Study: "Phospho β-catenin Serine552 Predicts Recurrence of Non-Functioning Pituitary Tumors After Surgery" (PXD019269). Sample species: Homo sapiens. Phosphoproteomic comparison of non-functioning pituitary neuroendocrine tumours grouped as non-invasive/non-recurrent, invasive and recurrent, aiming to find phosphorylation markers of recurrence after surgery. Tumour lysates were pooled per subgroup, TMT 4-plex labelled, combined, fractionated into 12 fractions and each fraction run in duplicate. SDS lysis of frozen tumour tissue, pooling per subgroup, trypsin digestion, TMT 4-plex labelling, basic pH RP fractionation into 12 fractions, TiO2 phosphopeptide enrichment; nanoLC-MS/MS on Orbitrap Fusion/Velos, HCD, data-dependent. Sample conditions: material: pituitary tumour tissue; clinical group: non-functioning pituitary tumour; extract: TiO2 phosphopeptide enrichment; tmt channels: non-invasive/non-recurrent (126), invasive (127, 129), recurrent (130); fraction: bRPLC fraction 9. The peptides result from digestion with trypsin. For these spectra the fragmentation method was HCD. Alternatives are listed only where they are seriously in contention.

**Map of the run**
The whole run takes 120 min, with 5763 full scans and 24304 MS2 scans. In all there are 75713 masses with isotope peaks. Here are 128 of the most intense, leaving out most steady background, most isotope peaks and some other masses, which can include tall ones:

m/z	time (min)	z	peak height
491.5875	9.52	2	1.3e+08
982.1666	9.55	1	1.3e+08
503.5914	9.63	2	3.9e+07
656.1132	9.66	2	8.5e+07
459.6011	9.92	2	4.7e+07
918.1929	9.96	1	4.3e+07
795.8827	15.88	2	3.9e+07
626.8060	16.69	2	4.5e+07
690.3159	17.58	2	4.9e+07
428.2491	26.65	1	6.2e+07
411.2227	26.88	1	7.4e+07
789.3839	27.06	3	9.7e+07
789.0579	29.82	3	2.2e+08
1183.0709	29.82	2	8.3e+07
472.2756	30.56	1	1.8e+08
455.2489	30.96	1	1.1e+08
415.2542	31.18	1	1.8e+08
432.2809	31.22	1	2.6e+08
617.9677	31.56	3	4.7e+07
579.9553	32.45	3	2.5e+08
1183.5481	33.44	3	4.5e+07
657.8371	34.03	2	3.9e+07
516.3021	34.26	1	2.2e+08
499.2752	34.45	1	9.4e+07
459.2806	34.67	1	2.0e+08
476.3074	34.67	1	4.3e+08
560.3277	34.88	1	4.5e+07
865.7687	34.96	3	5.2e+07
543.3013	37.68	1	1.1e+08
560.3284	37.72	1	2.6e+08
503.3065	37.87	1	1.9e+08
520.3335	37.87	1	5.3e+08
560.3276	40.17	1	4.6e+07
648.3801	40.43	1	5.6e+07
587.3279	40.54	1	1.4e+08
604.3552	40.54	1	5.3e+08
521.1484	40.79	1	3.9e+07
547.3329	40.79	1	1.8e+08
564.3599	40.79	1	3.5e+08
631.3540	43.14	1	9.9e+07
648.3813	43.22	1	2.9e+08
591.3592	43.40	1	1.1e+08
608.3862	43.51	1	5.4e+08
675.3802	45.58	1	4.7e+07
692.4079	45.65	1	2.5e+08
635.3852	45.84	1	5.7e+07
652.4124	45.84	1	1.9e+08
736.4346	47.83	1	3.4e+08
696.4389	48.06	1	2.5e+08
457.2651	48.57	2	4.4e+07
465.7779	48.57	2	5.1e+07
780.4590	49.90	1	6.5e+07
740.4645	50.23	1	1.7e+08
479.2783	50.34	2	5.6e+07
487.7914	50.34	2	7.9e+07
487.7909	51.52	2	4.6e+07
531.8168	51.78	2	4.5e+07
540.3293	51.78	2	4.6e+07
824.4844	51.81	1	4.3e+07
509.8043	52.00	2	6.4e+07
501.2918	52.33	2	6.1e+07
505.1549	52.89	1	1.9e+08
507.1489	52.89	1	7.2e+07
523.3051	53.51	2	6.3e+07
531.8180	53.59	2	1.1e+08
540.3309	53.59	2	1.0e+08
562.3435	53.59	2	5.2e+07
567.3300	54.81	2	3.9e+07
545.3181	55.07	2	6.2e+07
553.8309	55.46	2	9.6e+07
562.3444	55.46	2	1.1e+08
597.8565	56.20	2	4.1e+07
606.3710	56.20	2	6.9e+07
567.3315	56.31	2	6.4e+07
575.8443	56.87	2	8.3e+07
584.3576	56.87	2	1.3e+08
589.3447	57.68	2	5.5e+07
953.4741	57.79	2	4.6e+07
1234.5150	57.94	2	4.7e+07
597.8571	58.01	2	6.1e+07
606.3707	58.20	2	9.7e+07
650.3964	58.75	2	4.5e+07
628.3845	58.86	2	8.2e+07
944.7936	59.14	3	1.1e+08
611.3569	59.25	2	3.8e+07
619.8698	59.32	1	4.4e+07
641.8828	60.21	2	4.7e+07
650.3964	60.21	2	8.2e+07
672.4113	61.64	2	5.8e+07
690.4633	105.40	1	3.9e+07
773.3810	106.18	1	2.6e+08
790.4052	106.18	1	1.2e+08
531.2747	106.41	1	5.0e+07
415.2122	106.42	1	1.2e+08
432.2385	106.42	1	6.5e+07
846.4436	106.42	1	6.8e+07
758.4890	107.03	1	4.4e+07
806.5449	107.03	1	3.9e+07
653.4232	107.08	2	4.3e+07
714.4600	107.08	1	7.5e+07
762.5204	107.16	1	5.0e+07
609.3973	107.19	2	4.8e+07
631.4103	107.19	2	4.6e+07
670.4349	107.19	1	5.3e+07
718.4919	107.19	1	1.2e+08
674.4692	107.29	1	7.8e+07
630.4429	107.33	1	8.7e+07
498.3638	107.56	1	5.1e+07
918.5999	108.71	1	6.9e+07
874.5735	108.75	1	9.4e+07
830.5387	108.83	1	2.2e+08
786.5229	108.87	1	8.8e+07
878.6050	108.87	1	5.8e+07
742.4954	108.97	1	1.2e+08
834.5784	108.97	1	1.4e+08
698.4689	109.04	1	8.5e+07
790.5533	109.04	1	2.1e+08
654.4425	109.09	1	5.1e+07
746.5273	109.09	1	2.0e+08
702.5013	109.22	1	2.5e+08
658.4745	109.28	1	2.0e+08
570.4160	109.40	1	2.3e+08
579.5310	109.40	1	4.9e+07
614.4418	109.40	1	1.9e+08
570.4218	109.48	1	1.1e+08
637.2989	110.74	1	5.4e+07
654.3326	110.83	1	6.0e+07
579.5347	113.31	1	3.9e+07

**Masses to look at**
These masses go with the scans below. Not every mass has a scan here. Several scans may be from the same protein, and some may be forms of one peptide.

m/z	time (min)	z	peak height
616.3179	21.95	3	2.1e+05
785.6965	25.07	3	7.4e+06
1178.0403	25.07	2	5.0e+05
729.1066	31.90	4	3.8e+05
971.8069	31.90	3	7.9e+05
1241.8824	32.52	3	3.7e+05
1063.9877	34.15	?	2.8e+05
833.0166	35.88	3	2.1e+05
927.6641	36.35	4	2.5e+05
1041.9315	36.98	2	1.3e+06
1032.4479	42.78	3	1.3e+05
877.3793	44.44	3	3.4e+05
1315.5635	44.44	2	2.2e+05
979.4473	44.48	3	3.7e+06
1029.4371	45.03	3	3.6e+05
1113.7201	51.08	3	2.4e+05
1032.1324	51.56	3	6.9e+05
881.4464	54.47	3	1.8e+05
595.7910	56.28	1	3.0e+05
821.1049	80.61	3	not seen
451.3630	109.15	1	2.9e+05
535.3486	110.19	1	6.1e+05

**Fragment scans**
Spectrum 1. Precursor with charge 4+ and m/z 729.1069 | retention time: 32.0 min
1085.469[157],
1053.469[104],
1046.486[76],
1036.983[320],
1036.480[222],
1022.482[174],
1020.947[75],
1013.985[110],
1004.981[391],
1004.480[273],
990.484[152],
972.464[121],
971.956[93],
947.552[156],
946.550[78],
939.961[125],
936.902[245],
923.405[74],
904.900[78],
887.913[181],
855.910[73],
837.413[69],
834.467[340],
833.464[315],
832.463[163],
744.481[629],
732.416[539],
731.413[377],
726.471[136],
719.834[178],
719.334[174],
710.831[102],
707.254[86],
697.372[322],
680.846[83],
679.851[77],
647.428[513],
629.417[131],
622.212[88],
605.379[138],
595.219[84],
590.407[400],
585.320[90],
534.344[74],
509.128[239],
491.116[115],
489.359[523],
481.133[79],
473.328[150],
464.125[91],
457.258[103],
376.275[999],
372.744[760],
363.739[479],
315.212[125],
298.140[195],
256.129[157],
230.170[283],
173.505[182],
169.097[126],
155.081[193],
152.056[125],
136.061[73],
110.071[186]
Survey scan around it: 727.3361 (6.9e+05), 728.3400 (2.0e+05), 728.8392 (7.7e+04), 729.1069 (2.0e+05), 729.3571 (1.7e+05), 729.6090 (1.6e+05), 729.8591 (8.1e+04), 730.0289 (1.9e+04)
Matched peaks: 376.275 (y1), 372.744 (y5++), 744.481 (y5), 489.359 (y2), 647.428 (y4), 363.739 (y5-H2O++), 590.407 (y3), 1036.983 (b19-H3PO4++ 13C), 230.170 (intact tag), 936.902 (b16++), 1036.480 (b19-H3PO4++), 298.140 (int PAE), 155.081 (int PG), 887.913 (b16-H3PO4++), 1085.469 (b19++), 256.129 (int PGT), 726.471 (y5-H2O), 629.417 (y4-H2O), 169.097 (int PA), 315.212 (y4-H2O++), 972.464 (b18-H3PO4++ 13C), 457.258 (b3-H3PO4), 971.956 (b18-H3PO4++), 585.320 (b4-H3PO4), 1020.947 (b18++)
Top hit: (tmt)-TGS(ph)QEGTSM(ox)EGSRPAAPAEPGTLK(tmt)
Confidence: toss-up, 55%
Other candidates: (tmt)-T(ph)GSQEGTSM(ox)EGSRPAAPAEPGTLK(tmt), long shot, 25%; none of these, long shot, 20%
Source protein: Protein HID1 (HID1, Q8IV36), if the peptide is right

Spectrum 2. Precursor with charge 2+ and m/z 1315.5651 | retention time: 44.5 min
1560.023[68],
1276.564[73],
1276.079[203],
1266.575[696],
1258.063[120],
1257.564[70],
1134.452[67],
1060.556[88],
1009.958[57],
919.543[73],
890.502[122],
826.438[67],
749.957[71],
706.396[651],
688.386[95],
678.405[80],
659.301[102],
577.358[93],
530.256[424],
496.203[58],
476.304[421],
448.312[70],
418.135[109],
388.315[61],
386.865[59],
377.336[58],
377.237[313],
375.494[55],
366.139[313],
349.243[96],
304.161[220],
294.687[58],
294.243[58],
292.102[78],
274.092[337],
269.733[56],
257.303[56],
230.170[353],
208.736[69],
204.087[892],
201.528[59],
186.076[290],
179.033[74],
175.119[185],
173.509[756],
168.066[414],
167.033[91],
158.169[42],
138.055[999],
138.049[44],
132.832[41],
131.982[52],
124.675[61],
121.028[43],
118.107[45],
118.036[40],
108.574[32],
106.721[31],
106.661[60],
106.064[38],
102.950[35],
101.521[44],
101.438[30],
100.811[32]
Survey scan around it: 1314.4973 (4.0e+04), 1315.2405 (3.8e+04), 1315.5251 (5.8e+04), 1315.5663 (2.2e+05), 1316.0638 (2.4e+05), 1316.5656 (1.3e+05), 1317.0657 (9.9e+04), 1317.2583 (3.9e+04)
Matched peaks: 1266.575 (parent-H3PO4++), 706.396 (b4), 530.256 (y4), 476.304 (b2), 230.170 (intact tag), 377.237 (b1), 304.161 (y2), 175.119 (y1), 659.301 (y5), 349.243 (a1), 688.386 (b4-H2O), 577.358 (b3), 1060.556 (b7), 678.405 (a4), 448.312 (a2)
Top hit: (tmt)-FVTEPQEES(ph)EEEVEEPEER
Confidence: near certain, 99%
Other candidates: none close
Source protein: Ras GTPase-activating protein-binding protein 1 (G3BP1, Q13283)

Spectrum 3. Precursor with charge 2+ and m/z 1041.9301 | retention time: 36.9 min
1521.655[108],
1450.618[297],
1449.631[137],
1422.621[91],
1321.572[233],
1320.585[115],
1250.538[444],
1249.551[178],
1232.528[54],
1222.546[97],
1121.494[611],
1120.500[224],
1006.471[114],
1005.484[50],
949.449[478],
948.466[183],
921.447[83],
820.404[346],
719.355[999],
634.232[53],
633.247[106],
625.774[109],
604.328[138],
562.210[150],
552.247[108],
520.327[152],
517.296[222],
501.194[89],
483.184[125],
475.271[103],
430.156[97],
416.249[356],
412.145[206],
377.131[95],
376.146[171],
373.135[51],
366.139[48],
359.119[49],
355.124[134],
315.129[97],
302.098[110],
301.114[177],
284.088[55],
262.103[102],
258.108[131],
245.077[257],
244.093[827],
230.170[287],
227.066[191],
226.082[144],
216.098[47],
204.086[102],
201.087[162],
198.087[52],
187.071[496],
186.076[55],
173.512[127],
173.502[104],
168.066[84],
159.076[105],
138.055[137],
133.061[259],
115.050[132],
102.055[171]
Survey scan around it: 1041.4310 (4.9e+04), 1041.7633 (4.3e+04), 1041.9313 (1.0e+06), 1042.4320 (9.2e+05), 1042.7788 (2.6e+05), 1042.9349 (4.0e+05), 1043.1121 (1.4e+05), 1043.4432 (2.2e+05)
Matched peaks: 187.071 (b2), 230.170 (intact tag), 412.145 (b5-H2O), 102.055 (a1), 302.098 (b3), 159.076 (a2), 430.156 (b5), 284.088 (b3-H2O), 359.119 (b4)
Top hit: (ac)-SGDGAT(ph)EQAAEY(ph)VPEK(tmt)
Confidence: very likely, 90%
Other candidates: none close
Source protein: Cleavage stimulation factor subunit 3 (CSTF3, Q12996)

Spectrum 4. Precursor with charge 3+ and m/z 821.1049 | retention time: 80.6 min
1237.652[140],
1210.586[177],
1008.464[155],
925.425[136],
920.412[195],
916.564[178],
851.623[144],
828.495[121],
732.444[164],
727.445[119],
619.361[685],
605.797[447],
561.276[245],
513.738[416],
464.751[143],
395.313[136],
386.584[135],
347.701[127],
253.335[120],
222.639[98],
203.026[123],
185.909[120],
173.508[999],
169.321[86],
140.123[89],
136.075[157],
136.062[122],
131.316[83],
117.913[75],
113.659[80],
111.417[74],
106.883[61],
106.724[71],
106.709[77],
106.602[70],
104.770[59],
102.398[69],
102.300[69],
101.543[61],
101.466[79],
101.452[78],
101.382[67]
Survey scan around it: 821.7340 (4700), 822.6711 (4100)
Matched peaks: 619.361 (y3), 916.564 (y6), 1210.586 (b9), 732.444 (y4), 136.075 (Y immonium), 1008.464 (b7-H2O), 925.425 (b6), 828.495 (y5-NH3)
Top hit: (tmt)-TIS(ph)AQDTLAYATALLNEK(tmt)
Confidence: toss-up, 60%
Other candidates: (tmt)-T(ph)ISAQDTLAYATALLNEK(tmt), long shot, 20%; none of these, long shot, 20%
Source protein: Ubiquitin carboxyl-terminal hydrolase 24 (USP24, Q9UPU5), if the peptide is right

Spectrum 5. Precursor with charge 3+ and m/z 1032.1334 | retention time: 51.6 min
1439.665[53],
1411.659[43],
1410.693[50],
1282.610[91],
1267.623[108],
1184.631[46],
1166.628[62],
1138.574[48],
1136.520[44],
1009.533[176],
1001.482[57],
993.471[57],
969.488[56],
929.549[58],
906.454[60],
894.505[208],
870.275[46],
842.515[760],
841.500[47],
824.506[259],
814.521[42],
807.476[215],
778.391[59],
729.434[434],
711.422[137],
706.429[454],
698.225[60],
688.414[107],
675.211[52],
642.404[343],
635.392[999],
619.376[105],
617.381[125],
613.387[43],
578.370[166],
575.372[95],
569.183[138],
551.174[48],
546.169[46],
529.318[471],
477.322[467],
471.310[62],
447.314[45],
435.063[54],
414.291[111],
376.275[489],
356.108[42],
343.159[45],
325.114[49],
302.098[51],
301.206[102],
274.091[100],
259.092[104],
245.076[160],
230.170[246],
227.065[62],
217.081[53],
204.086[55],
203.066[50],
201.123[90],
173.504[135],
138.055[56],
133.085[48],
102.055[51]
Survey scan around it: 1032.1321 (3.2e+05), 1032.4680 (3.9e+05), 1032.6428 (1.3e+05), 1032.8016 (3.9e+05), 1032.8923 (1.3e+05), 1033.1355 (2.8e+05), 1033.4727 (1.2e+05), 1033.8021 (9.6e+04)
Matched peaks: 635.392 (y4), 842.515 (b6), 376.275 (y1), 529.318 (b3), 477.322 (y2), 706.429 (y5), 729.434 (b5), 642.404 (b4), 824.506 (b6-H2O), 230.170 (intact tag), 807.476 (y6), 894.505 (y7), 1009.533 (y8), 578.370 (y3), 245.076 (int ED), 711.422 (b5-H2O), 617.381 (y4-H2O), 414.291 (b2), 1267.623 (y10), 688.414 (y5-H2O), 259.092 (int EE), 301.206 (b1), 1282.610 (b10), 201.123 (int IS), 227.065 (int ED-H2O), 929.549 (b7), 217.081 (int ED-CO), 1439.665 (y12), 302.098 (int DEG), 102.055 (E immonium), 203.066 (int DS), 1138.574 (y9), 1184.631 (b10-H3PO4), 1411.659 (b11), 814.521 (a6)
Top hit: (tmt)-ALDISLSS(ph)GEEDEGDEEDSTAGTTK(tmt)
Confidence: very likely, 95%
Other candidates: none close
Source protein: pre-rRNA 2'-O-ribose RNA methyltransferase FTSJ3 (FTSJ3, Q8IY81)

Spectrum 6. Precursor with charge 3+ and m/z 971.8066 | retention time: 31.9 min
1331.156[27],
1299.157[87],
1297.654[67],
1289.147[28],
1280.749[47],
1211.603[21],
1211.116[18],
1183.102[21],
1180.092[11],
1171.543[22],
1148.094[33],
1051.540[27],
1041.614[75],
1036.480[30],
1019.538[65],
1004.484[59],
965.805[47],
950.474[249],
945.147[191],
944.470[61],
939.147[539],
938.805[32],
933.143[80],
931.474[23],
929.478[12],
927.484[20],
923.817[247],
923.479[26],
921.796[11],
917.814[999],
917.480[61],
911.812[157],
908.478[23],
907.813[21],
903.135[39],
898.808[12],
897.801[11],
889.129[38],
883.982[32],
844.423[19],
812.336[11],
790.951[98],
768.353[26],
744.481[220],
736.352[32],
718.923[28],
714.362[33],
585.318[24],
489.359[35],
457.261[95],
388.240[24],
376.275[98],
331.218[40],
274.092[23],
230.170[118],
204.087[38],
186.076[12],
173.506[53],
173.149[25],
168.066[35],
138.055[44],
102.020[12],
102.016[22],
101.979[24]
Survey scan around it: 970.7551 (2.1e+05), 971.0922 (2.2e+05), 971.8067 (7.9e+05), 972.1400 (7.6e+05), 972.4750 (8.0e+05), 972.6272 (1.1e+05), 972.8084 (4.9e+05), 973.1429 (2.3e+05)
Matched peaks: 939.147 (parent-H3PO4+++), 950.474 (parent-CH4SO+++), 744.481 (y5), 230.170 (intact tag), 790.951 (y14++), 376.275 (y1), 457.261 (b3-H3PO4), 1041.614 (y8), 1019.538 (y19-CH4SO++), 1280.749 (y11), 965.805 (parent-H2O+++), 331.218 (b1), 489.359 (y2), 1148.094 (y21-CH4SO++), 714.362 (b5-H3PO4), 1036.480 (b19-H3PO4++), 718.923 (y12++), 1051.540 (y19++), 768.353 (b13-H3PO4++), 585.318 (b4-H3PO4), 388.240 (b2), 812.336 (b5), 1180.092 (y21++)
Top hit: (tmt)-TGS(ph)QEGTSM(ox)EGSRPAAPAEPGTLK(tmt)
Confidence: near certain, 99%
Other candidates: none close
Source protein: Protein HID1 (HID1, Q8IV36)

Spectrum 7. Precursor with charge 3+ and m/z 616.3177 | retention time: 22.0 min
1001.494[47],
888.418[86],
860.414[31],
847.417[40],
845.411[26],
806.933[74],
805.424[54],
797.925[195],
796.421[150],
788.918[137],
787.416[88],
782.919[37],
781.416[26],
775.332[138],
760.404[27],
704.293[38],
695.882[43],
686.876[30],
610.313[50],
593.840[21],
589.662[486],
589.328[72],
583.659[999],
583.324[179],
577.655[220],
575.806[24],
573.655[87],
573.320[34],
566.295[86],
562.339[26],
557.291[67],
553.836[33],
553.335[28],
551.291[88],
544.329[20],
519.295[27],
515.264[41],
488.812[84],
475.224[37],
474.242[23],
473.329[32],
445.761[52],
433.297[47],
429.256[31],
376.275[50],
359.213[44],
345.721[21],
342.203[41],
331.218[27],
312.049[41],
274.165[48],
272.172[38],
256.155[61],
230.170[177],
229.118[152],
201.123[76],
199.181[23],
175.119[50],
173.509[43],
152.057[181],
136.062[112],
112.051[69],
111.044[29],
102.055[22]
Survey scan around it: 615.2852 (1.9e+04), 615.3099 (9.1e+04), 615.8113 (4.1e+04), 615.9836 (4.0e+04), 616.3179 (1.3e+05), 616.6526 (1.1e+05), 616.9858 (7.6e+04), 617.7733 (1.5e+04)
Matched peaks: 583.659 (parent-H3PO4+++), 230.170 (intact tag), 488.812 (y5++), 610.313 (parent-H2O+++), 376.275 (y1), 433.297 (y2), 359.213 (b1), 695.882 (y9-H3PO4++), 515.264 (b3-H3PO4), 553.836 (y6++ 13C), 553.335 (y6++), 331.218 (a1), 562.339 (y3), 102.055 (E immonium), 544.329 (y3-H2O)
Top hit: (tmt)-ESS(ph)EEGK(tmt)EGK(tmt)
Confidence: toss-up, 60%
Other candidates: (tmt)-ES(ph)SEEGK(tmt)EGK(tmt), long shot, 35%
Source protein: Rab-like protein 6 (RABL6, Q3YEC7)

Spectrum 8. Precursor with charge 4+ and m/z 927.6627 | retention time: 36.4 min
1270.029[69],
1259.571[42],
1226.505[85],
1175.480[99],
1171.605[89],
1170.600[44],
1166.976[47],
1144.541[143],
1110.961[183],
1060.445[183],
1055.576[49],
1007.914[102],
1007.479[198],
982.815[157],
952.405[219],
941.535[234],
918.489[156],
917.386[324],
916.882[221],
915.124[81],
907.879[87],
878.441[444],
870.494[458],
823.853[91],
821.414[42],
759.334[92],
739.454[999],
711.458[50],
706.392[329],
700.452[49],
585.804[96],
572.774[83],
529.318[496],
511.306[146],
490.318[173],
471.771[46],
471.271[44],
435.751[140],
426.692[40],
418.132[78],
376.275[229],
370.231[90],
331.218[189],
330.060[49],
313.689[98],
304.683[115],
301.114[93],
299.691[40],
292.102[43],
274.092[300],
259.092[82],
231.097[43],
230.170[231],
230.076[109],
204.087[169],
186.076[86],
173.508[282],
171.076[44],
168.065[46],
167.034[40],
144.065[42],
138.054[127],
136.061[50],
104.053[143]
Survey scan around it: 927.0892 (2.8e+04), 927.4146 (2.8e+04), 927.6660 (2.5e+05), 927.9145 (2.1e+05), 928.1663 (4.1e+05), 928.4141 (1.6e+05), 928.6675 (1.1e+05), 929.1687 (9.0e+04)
Matched peaks: 739.454 (b5), 529.318 (b3), 870.494 (b6), 878.441 (y6), 706.392 (y4), 917.386 (y14++ 13C), 941.535 (b7), 230.170 (intact tag), 376.275 (y1), 916.882 (y14++), 952.405 (y15++), 1007.479 (y7), 331.218 (b1), 1060.445 (y17++), 1110.961 (y18++), 490.318 (y2), 511.306 (b3-H2O), 104.053 (M immonium), 1144.541 (y8), 230.076 (int ND), 1007.914 (y16-H2O++), 1175.480 (y19++), 301.114 (int AND), 759.334 (y11++), 823.853 (y12++), 907.879 (y14-H2O++), 572.774 (y8++), 259.092 (int EE), 711.458 (a5), 1055.576 (b8), 1166.976 (y19-NH3++), 1170.600 (b9), 231.097 (int TE), 821.414 (y5), 1259.571 (y9)
Top hit: (tmt)-TPTPLMANDSTETSEAGEEEEDHEGDSENK(tmt)
Confidence: near certain, 99%
Other candidates: none close
Source protein: Synaptic vesicle membrane protein VAT-1 homolog-like (VAT1L, Q9HCJ6)

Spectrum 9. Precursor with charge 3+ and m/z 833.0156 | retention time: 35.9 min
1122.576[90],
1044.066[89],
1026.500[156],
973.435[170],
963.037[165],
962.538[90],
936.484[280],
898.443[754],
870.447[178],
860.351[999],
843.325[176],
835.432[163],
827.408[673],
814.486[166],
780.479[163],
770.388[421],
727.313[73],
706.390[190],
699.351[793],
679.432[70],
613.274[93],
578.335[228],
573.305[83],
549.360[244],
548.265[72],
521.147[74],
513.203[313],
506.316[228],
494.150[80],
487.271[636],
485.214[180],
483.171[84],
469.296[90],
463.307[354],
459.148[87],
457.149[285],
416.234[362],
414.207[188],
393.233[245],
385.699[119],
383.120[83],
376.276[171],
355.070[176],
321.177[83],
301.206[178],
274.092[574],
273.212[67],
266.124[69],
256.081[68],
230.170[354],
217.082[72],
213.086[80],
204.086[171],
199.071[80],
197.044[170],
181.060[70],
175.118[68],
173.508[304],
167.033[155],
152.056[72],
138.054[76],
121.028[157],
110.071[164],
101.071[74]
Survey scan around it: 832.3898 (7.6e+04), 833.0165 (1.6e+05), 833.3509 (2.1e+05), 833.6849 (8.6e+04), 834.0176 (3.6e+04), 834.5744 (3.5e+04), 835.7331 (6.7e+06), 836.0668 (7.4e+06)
Matched peaks: 860.351 (y7), 699.351 (b5), 898.443 (b8), 827.408 (b7), 487.271 (b3), 770.388 (b6), 416.234 (b2), 230.170 (intact tag), 513.203 (y4), 485.214 (int PSYH), 870.447 (a8), 301.206 (b1), 843.325 (y7-NH3), 973.435 (y8), 110.071 (H immonium), 1026.500 (b9), 613.274 (int PSYHQ), 213.086 (int PD), 199.071 (int SE-H2O), 101.071 (Q immonium), 727.313 (int PSYHQN), 217.082 (int SE), 266.124 (int HQ), 273.212 (a1)
Top hit: (tmt)-ADAPDAGAQS(ph)DSELPSYHQND
Confidence: likely, 65%
Other candidates: (tmt)-ADAPDAGAQSDS(ph)ELPSYHQND, long shot, 30%
Source protein: Golgi-specific brefeldin A-resistance guanine nucleotide exchange factor 1 (GBF1, Q92538)

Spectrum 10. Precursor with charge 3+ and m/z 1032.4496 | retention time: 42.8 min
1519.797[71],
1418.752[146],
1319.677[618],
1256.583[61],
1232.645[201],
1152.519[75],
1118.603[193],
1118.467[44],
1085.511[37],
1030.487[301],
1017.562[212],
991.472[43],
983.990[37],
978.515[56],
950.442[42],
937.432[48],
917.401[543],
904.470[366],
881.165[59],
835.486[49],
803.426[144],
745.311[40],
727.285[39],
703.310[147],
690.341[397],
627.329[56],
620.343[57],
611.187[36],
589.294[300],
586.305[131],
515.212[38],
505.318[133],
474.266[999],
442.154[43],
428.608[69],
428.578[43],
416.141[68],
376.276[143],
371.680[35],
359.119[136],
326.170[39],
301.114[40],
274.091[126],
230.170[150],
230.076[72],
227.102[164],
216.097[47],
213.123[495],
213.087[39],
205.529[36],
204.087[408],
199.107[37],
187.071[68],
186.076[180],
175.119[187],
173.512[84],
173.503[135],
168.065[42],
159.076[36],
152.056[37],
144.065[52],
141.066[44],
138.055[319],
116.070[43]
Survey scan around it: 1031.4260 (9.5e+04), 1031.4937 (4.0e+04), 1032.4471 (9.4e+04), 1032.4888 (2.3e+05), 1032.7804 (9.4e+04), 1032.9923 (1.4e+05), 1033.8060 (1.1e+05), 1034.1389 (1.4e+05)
Matched peaks: 917.401 (b7), 1030.487 (b8), 230.170 (intact tag), 703.310 (b5), 376.276 (y1), 505.318 (y2), 1152.519 (y8), 1256.583 (b10), 620.343 (y3), 937.432 (y6)
Top hit: (tmt)-GGDEDVDLPEVDGADDDSQDSDDEK(tmt)
Confidence: very likely, 90%
Other candidates: none close
Source protein: Prostaglandin E synthase 3 (PTGES3, Q15185)

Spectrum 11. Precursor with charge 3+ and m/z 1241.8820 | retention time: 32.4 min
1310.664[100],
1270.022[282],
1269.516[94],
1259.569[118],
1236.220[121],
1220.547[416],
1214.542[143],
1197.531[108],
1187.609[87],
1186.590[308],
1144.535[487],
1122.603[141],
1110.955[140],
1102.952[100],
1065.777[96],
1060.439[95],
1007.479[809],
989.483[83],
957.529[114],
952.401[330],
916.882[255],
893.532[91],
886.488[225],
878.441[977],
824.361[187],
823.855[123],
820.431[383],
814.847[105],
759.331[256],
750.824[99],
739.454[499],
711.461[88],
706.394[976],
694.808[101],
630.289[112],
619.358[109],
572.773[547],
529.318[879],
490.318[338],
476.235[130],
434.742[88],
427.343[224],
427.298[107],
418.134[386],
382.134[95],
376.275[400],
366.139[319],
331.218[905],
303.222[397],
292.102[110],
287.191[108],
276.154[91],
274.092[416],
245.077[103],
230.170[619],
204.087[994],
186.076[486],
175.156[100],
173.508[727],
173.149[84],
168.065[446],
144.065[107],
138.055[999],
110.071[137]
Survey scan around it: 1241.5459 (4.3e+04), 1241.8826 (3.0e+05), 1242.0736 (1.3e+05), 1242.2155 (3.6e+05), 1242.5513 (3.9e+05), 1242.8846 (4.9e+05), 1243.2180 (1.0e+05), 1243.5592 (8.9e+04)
Against scan 8, the neutral mass is about 16.00 Da heavier. Shared peaks include that scan's y8++, y9, y11++, y12++, y14++, y15++, y17++ and y18++. Shifted by that mass: that scan's b6 to 886.488, b7 to 957.529, b9 to 1186.590.
Matched peaks: 878.441 (y6), 706.394 (y4), 331.218 (b1), 529.318 (b3), 1007.479 (y7), 230.170 (intact tag), 572.773 (y8++), 739.454 (b5), 1144.535 (y8), 1220.547 (parent-CH4SO+++), 376.275 (y1), 303.222 (a1), 490.318 (y2), 952.401 (y15++), 1186.590 (b9), 759.331 (y11++), 916.882 (y14++), 886.488 (b6), 824.361 (y12++ 13C), 1122.603 (b9-CH4SO), 1110.955 (y18++), 110.071 (H immonium), 823.855 (y12++), 1259.569 (y9), 957.529 (b7), 630.289 (y9++), 619.358 (y3), 814.847 (y12-H2O++), 245.077 (int ED), 694.808 (y10++), 750.824 (y11-NH3++), 1065.777 (y27+++), 1060.439 (y17++), 382.134 (int EDH), 1269.516 (y21++), 893.532 (b7-CH4SO), 711.461 (a5)
Top hit: (tmt)-TPTPLM(ox)ANDSTETSEAGEEEEDHEGDSENK(tmt)
Confidence: near certain, 99%
Other candidates: none close
Source protein: Synaptic vesicle membrane protein VAT-1 homolog-like (VAT1L, Q9HCJ6)

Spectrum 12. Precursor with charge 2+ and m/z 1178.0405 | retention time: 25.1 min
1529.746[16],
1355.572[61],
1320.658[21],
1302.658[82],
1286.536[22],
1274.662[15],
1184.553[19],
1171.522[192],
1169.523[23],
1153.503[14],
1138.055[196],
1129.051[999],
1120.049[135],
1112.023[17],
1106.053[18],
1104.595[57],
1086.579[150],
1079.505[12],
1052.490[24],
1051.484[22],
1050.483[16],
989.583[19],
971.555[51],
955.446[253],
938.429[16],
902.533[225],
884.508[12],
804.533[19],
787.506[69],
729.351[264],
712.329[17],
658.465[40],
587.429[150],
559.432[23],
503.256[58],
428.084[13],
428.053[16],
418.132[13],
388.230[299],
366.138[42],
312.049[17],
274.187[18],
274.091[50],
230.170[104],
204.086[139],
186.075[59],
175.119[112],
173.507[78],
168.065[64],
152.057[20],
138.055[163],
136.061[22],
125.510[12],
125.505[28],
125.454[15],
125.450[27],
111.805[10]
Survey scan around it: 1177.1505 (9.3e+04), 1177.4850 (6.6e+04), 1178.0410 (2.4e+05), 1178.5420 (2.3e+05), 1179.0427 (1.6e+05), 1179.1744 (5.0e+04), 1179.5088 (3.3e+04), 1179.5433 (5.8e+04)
Matched peaks: 1129.051 (parent-H3PO4++), 388.230 (y3), 729.351 (y6), 955.446 (y8), 902.533 (b4), 1171.522 (y10), 1086.579 (b6-H3PO4), 587.429 (b1), 175.119 (y1), 230.170 (intact tag), 1302.658 (b8-H3PO4), 787.506 (b3), 1355.572 (y12-H3PO4), 503.256 (y4), 971.555 (b5-H3PO4), 658.465 (b2), 559.432 (a1), 1169.523 (parent-NH3++), 1286.536 (y11), 1184.553 (b6), 274.187 (y2), 712.329 (y6-NH3), 1153.503 (y10-H2O)
Top hit: (tmt)-K(tmt)AEDS(ph)DSEPEPEDNVR
Confidence: near certain, 98%
Other candidates: none close
Source protein: 5'-3' exoribonuclease 2 (XRN2, Q9H0D6)

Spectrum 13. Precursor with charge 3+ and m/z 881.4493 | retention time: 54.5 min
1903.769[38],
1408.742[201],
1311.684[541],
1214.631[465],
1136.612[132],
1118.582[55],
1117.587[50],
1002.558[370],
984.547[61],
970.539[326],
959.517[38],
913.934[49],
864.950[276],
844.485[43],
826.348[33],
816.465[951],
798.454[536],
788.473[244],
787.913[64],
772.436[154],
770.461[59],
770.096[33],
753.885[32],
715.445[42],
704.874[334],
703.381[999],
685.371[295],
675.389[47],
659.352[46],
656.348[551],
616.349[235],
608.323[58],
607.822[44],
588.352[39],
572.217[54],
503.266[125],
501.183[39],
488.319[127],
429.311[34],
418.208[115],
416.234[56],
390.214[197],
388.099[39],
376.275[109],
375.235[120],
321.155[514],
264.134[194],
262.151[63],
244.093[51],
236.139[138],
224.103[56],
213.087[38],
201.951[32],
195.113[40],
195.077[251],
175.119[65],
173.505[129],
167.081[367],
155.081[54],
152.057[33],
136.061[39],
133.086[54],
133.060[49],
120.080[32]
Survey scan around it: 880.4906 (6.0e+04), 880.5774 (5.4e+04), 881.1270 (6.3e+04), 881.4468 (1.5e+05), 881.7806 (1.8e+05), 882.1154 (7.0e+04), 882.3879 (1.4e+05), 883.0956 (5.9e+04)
Matched peaks: 703.381 (b5), 816.465 (b6), 656.348 (y12++), 1311.684 (y12), 798.454 (b6-H2O), 1214.631 (y11), 1002.558 (y9), 704.874 (y13++), 970.539 (b8), 685.371 (b5-H2O), 864.950 (y17-H3PO4++), 788.473 (a6), 616.349 (b4), 1408.742 (y13), 1136.612 (b10-H3PO4), 488.319 (y4), 503.266 (b3), 375.235 (y3), 175.119 (y1), 787.913 (y15-H3PO4++), 262.151 (y2), 984.547 (y9-H2O), 608.323 (y11++ 13C), 416.234 (b2), 1118.582 (y10 13C), 155.081 (int PG), 1117.587 (y10), 913.934 (y17++), 675.389 (a5), 607.822 (y11++), 844.485 (y7), 715.445 (y6), 195.113 (int PP), 588.352 (a4), 213.087 (int PD)
Top hit: (tmt)-GESLSLPGPS(ph)PPPDGTEQVIISR
Confidence: near certain, 99%
Other candidates: none close
Source protein: Protein Niban 1 (NIBAN1, Q9BZQ8)

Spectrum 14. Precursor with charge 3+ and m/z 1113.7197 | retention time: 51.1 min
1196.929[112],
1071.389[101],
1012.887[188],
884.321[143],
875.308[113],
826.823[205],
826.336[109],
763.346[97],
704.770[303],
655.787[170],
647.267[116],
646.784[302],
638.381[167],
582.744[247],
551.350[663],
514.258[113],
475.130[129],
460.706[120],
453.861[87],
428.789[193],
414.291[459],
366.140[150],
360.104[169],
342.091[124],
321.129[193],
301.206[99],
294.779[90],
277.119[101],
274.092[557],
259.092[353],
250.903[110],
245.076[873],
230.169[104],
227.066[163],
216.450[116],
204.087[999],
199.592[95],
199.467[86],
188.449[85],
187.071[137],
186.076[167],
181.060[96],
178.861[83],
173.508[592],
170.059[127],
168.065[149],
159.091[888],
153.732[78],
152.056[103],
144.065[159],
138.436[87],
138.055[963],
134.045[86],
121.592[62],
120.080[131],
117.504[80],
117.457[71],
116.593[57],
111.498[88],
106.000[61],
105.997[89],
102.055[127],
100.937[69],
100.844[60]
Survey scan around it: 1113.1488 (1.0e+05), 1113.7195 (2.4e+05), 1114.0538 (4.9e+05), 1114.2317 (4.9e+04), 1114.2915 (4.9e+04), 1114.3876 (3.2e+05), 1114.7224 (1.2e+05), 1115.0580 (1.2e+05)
Matched peaks: 159.091 (W immonium), 245.076 (y2-H2O), 551.350 (b3), 414.291 (b2), 704.770 (b10++), 582.744 (b8++), 655.787 (b10-H3PO4++), 360.104 (int DED), 638.381 (b4), 884.321 (b13++), 120.080 (F immonium), 475.130 (int DEDD), 102.055 (E immonium), 342.091 (int DED-H2O), 460.706 (b6++), 647.267 (b9++), 875.308 (b13-H2O++), 230.169 (intact tag), 301.206 (b1), 134.045 (y1)
Top hit: (tmt)-AIHSS(ph)DEDEDEDDEEDFEDDDEWED
Confidence: very likely, 85%
Other candidates: none of these, long shot, 15%
Source protein: Actin nucleation-promoting factor WASL (WASL, O00401)

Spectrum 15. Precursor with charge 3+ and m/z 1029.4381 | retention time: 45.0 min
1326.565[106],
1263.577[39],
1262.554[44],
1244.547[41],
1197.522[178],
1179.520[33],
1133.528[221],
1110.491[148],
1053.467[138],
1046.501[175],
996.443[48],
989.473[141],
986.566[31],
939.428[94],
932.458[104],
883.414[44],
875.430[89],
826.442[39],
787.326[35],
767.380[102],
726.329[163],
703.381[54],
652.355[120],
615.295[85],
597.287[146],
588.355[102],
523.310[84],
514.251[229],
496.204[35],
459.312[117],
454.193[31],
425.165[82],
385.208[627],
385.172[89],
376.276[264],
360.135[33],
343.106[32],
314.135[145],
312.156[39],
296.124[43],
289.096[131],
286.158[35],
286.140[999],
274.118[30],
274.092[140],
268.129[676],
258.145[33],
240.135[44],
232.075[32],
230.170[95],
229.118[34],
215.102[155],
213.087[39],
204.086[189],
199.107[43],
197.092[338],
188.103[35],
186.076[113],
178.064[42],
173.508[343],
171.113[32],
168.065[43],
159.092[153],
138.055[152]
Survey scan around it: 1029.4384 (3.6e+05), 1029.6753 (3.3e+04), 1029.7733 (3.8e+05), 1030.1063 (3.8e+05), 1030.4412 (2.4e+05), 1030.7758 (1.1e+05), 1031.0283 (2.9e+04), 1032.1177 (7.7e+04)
Matched peaks: 286.140 (b3), 268.129 (b3-H2O), 385.208 (b4), 197.092 (b2-H2O), 376.276 (y1), 514.251 (b5), 1133.528 (y10-CH4SO), 1197.522 (y10), 726.329 (b7-H2O), 215.102 (b2), 159.092 (W immonium), 1110.491 (y9), 597.287 (b6-H2O), 314.135 (int PTD), 989.473 (y8-CH4SO), 1053.467 (y8), 289.096 (int C(cam)Q), 652.355 (y3), 459.312 (y2-CH4SO), 1326.565 (y11), 767.380 (y4), 588.355 (y3-CH4SO), 230.170 (intact tag), 939.428 (y6), 875.430 (y6-CH4SO), 385.172 (int PTDA), 615.295 (b6), 523.310 (y2), 703.381 (y4-CH4SO), 996.443 (y7), 296.124 (int PTD-H2O), 199.107 (int PT), 229.118 (int VE), 258.145 (a3), 1179.520 (y10-H2O), 360.135 (int AC(cam)Q), 232.075 (int AC(cam)), 171.113 (int AV), 274.118 (int SW)
Top hit: (ac)-ATAVETEAC(cam)QPTDASWESGGGGDDEM(ox)K(tmt)
Confidence: near certain, 99%
Other candidates: none close
Source protein: Protein TASOR (TASOR, Q9UK61)

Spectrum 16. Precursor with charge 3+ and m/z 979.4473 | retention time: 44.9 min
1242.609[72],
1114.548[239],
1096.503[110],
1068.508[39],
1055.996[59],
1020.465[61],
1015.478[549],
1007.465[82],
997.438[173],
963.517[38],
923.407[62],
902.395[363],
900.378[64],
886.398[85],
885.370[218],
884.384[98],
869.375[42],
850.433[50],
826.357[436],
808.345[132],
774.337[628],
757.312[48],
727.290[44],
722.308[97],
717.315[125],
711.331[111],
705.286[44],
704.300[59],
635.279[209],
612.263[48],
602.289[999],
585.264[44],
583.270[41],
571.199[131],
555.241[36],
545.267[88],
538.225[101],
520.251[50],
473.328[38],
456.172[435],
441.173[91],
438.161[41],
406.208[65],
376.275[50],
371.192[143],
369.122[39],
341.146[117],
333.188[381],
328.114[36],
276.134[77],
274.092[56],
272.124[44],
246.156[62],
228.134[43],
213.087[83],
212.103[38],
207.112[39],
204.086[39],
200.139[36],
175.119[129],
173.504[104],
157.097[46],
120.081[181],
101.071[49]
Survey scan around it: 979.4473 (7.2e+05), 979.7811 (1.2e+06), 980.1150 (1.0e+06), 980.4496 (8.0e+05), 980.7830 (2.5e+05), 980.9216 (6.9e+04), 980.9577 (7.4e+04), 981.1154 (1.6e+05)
Matched peaks: 602.289 (y6), 774.337 (y8), 1015.478 (y10), 826.357 (b8), 456.172 (int DPDQ), 333.188 (y3), 902.395 (y9), 1114.548 (y11), 885.370 (y9-NH3), 635.279 (int PPPNND), 120.081 (F immonium), 371.192 (b4), 808.345 (b8-H2O), 175.119 (y1), 717.315 (y7), 341.146 (int PDQ), 711.331 (b7), 538.225 (int PPNND), 884.384 (y9-H2O), 441.173 (int PNND), 545.267 (y5), 213.087 (int DP), 1007.465 (y19++), 276.134 (int FQ), 1242.609 (y12), 406.208 (int PPPN), 923.407 (b9), 246.156 (y2), 1020.465 (b10), 1055.996 (y20++), 520.251 (int PPPNN), 101.071 (Q immonium), 757.312 (y8-NH3), 157.097 (b2), 272.124 (int GVD), 585.264 (y6-NH3), 228.134 (int QV), 583.270 (b6), 212.103 (int PN), 200.139 (int QV-CO), 328.114 (int DPD)
Top hit: VGVDPDQDPPPNNDSFQVLQGDGPDSAR
Confidence: near certain, 99%
Other candidates: none close
Source protein: Sodium/hydrogen exchanger 7 (SLC9A7, Q96T83)

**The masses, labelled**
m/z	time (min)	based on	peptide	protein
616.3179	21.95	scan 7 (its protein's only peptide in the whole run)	(tmt)-ESS(ph)EEGK(tmt)EGK(tmt) (site uncertain)	RABL6 (rests on one peptide)
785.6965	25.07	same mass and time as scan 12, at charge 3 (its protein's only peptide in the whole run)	(tmt)-K(tmt)AEDS(ph)DSEPEPEDNVR	XRN2 (rests on one peptide)
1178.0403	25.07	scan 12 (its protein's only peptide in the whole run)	(tmt)-K(tmt)AEDS(ph)DSEPEPEDNVR	XRN2 (rests on one peptide)
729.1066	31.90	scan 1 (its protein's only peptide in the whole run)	(tmt)-TGS(ph)QEGTSM(ox)EGSRPAAPAEPGTLK(tmt) (uncertain)	HID1, if the peptide is right (rests on one peptide)
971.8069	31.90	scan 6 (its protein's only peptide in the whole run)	(tmt)-TGS(ph)QEGTSM(ox)EGSRPAAPAEPGTLK(tmt)	HID1 (rests on one peptide)
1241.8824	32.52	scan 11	(tmt)-TPTPLM(ox)ANDSTETSEAGEEEEDHEGDSENK(tmt)	VAT1L
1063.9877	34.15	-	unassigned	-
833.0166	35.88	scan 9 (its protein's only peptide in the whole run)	(tmt)-ADAPDAGAQS(ph)DSELPSYHQND (site uncertain)	GBF1 (rests on one peptide)
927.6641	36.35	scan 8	(tmt)-TPTPLMANDSTETSEAGEEEEDHEGDSENK(tmt)	VAT1L
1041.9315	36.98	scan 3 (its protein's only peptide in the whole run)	(ac)-SGDGAT(ph)EQAAEY(ph)VPEK(tmt)	CSTF3 (rests on one peptide)
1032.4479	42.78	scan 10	(tmt)-GGDEDVDLPEVDGADDDSQDSDDEK(tmt)	PTGES3
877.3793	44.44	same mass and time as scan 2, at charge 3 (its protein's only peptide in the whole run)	(tmt)-FVTEPQEES(ph)EEEVEEPEER	G3BP1 (rests on one peptide)
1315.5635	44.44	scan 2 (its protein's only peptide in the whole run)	(tmt)-FVTEPQEES(ph)EEEVEEPEER	G3BP1 (rests on one peptide)
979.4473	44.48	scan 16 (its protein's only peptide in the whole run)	VGVDPDQDPPPNNDSFQVLQGDGPDSAR	SLC9A7 (rests on one peptide)
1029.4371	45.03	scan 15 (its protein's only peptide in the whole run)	(ac)-ATAVETEAC(cam)QPTDASWESGGGGDDEM(ox)K(tmt)	TASOR (rests on one peptide)
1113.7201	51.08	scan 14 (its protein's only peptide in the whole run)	(tmt)-AIHSS(ph)DEDEDEDDEEDFEDDDEWED	WASL (rests on one peptide)
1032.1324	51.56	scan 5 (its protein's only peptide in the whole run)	(tmt)-ALDISLSS(ph)GEEDEGDEEDSTAGTTK(tmt)	FTSJ3 (rests on one peptide)
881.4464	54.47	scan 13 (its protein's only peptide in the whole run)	(tmt)-GESLSLPGPS(ph)PPPDGTEQVIISR	NIBAN1 (rests on one peptide)
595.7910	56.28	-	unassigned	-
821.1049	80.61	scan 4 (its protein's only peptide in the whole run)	(tmt)-TIS(ph)AQDTLAYATALLNEK(tmt) (uncertain)	USP24, if the peptide is right (rests on one peptide)
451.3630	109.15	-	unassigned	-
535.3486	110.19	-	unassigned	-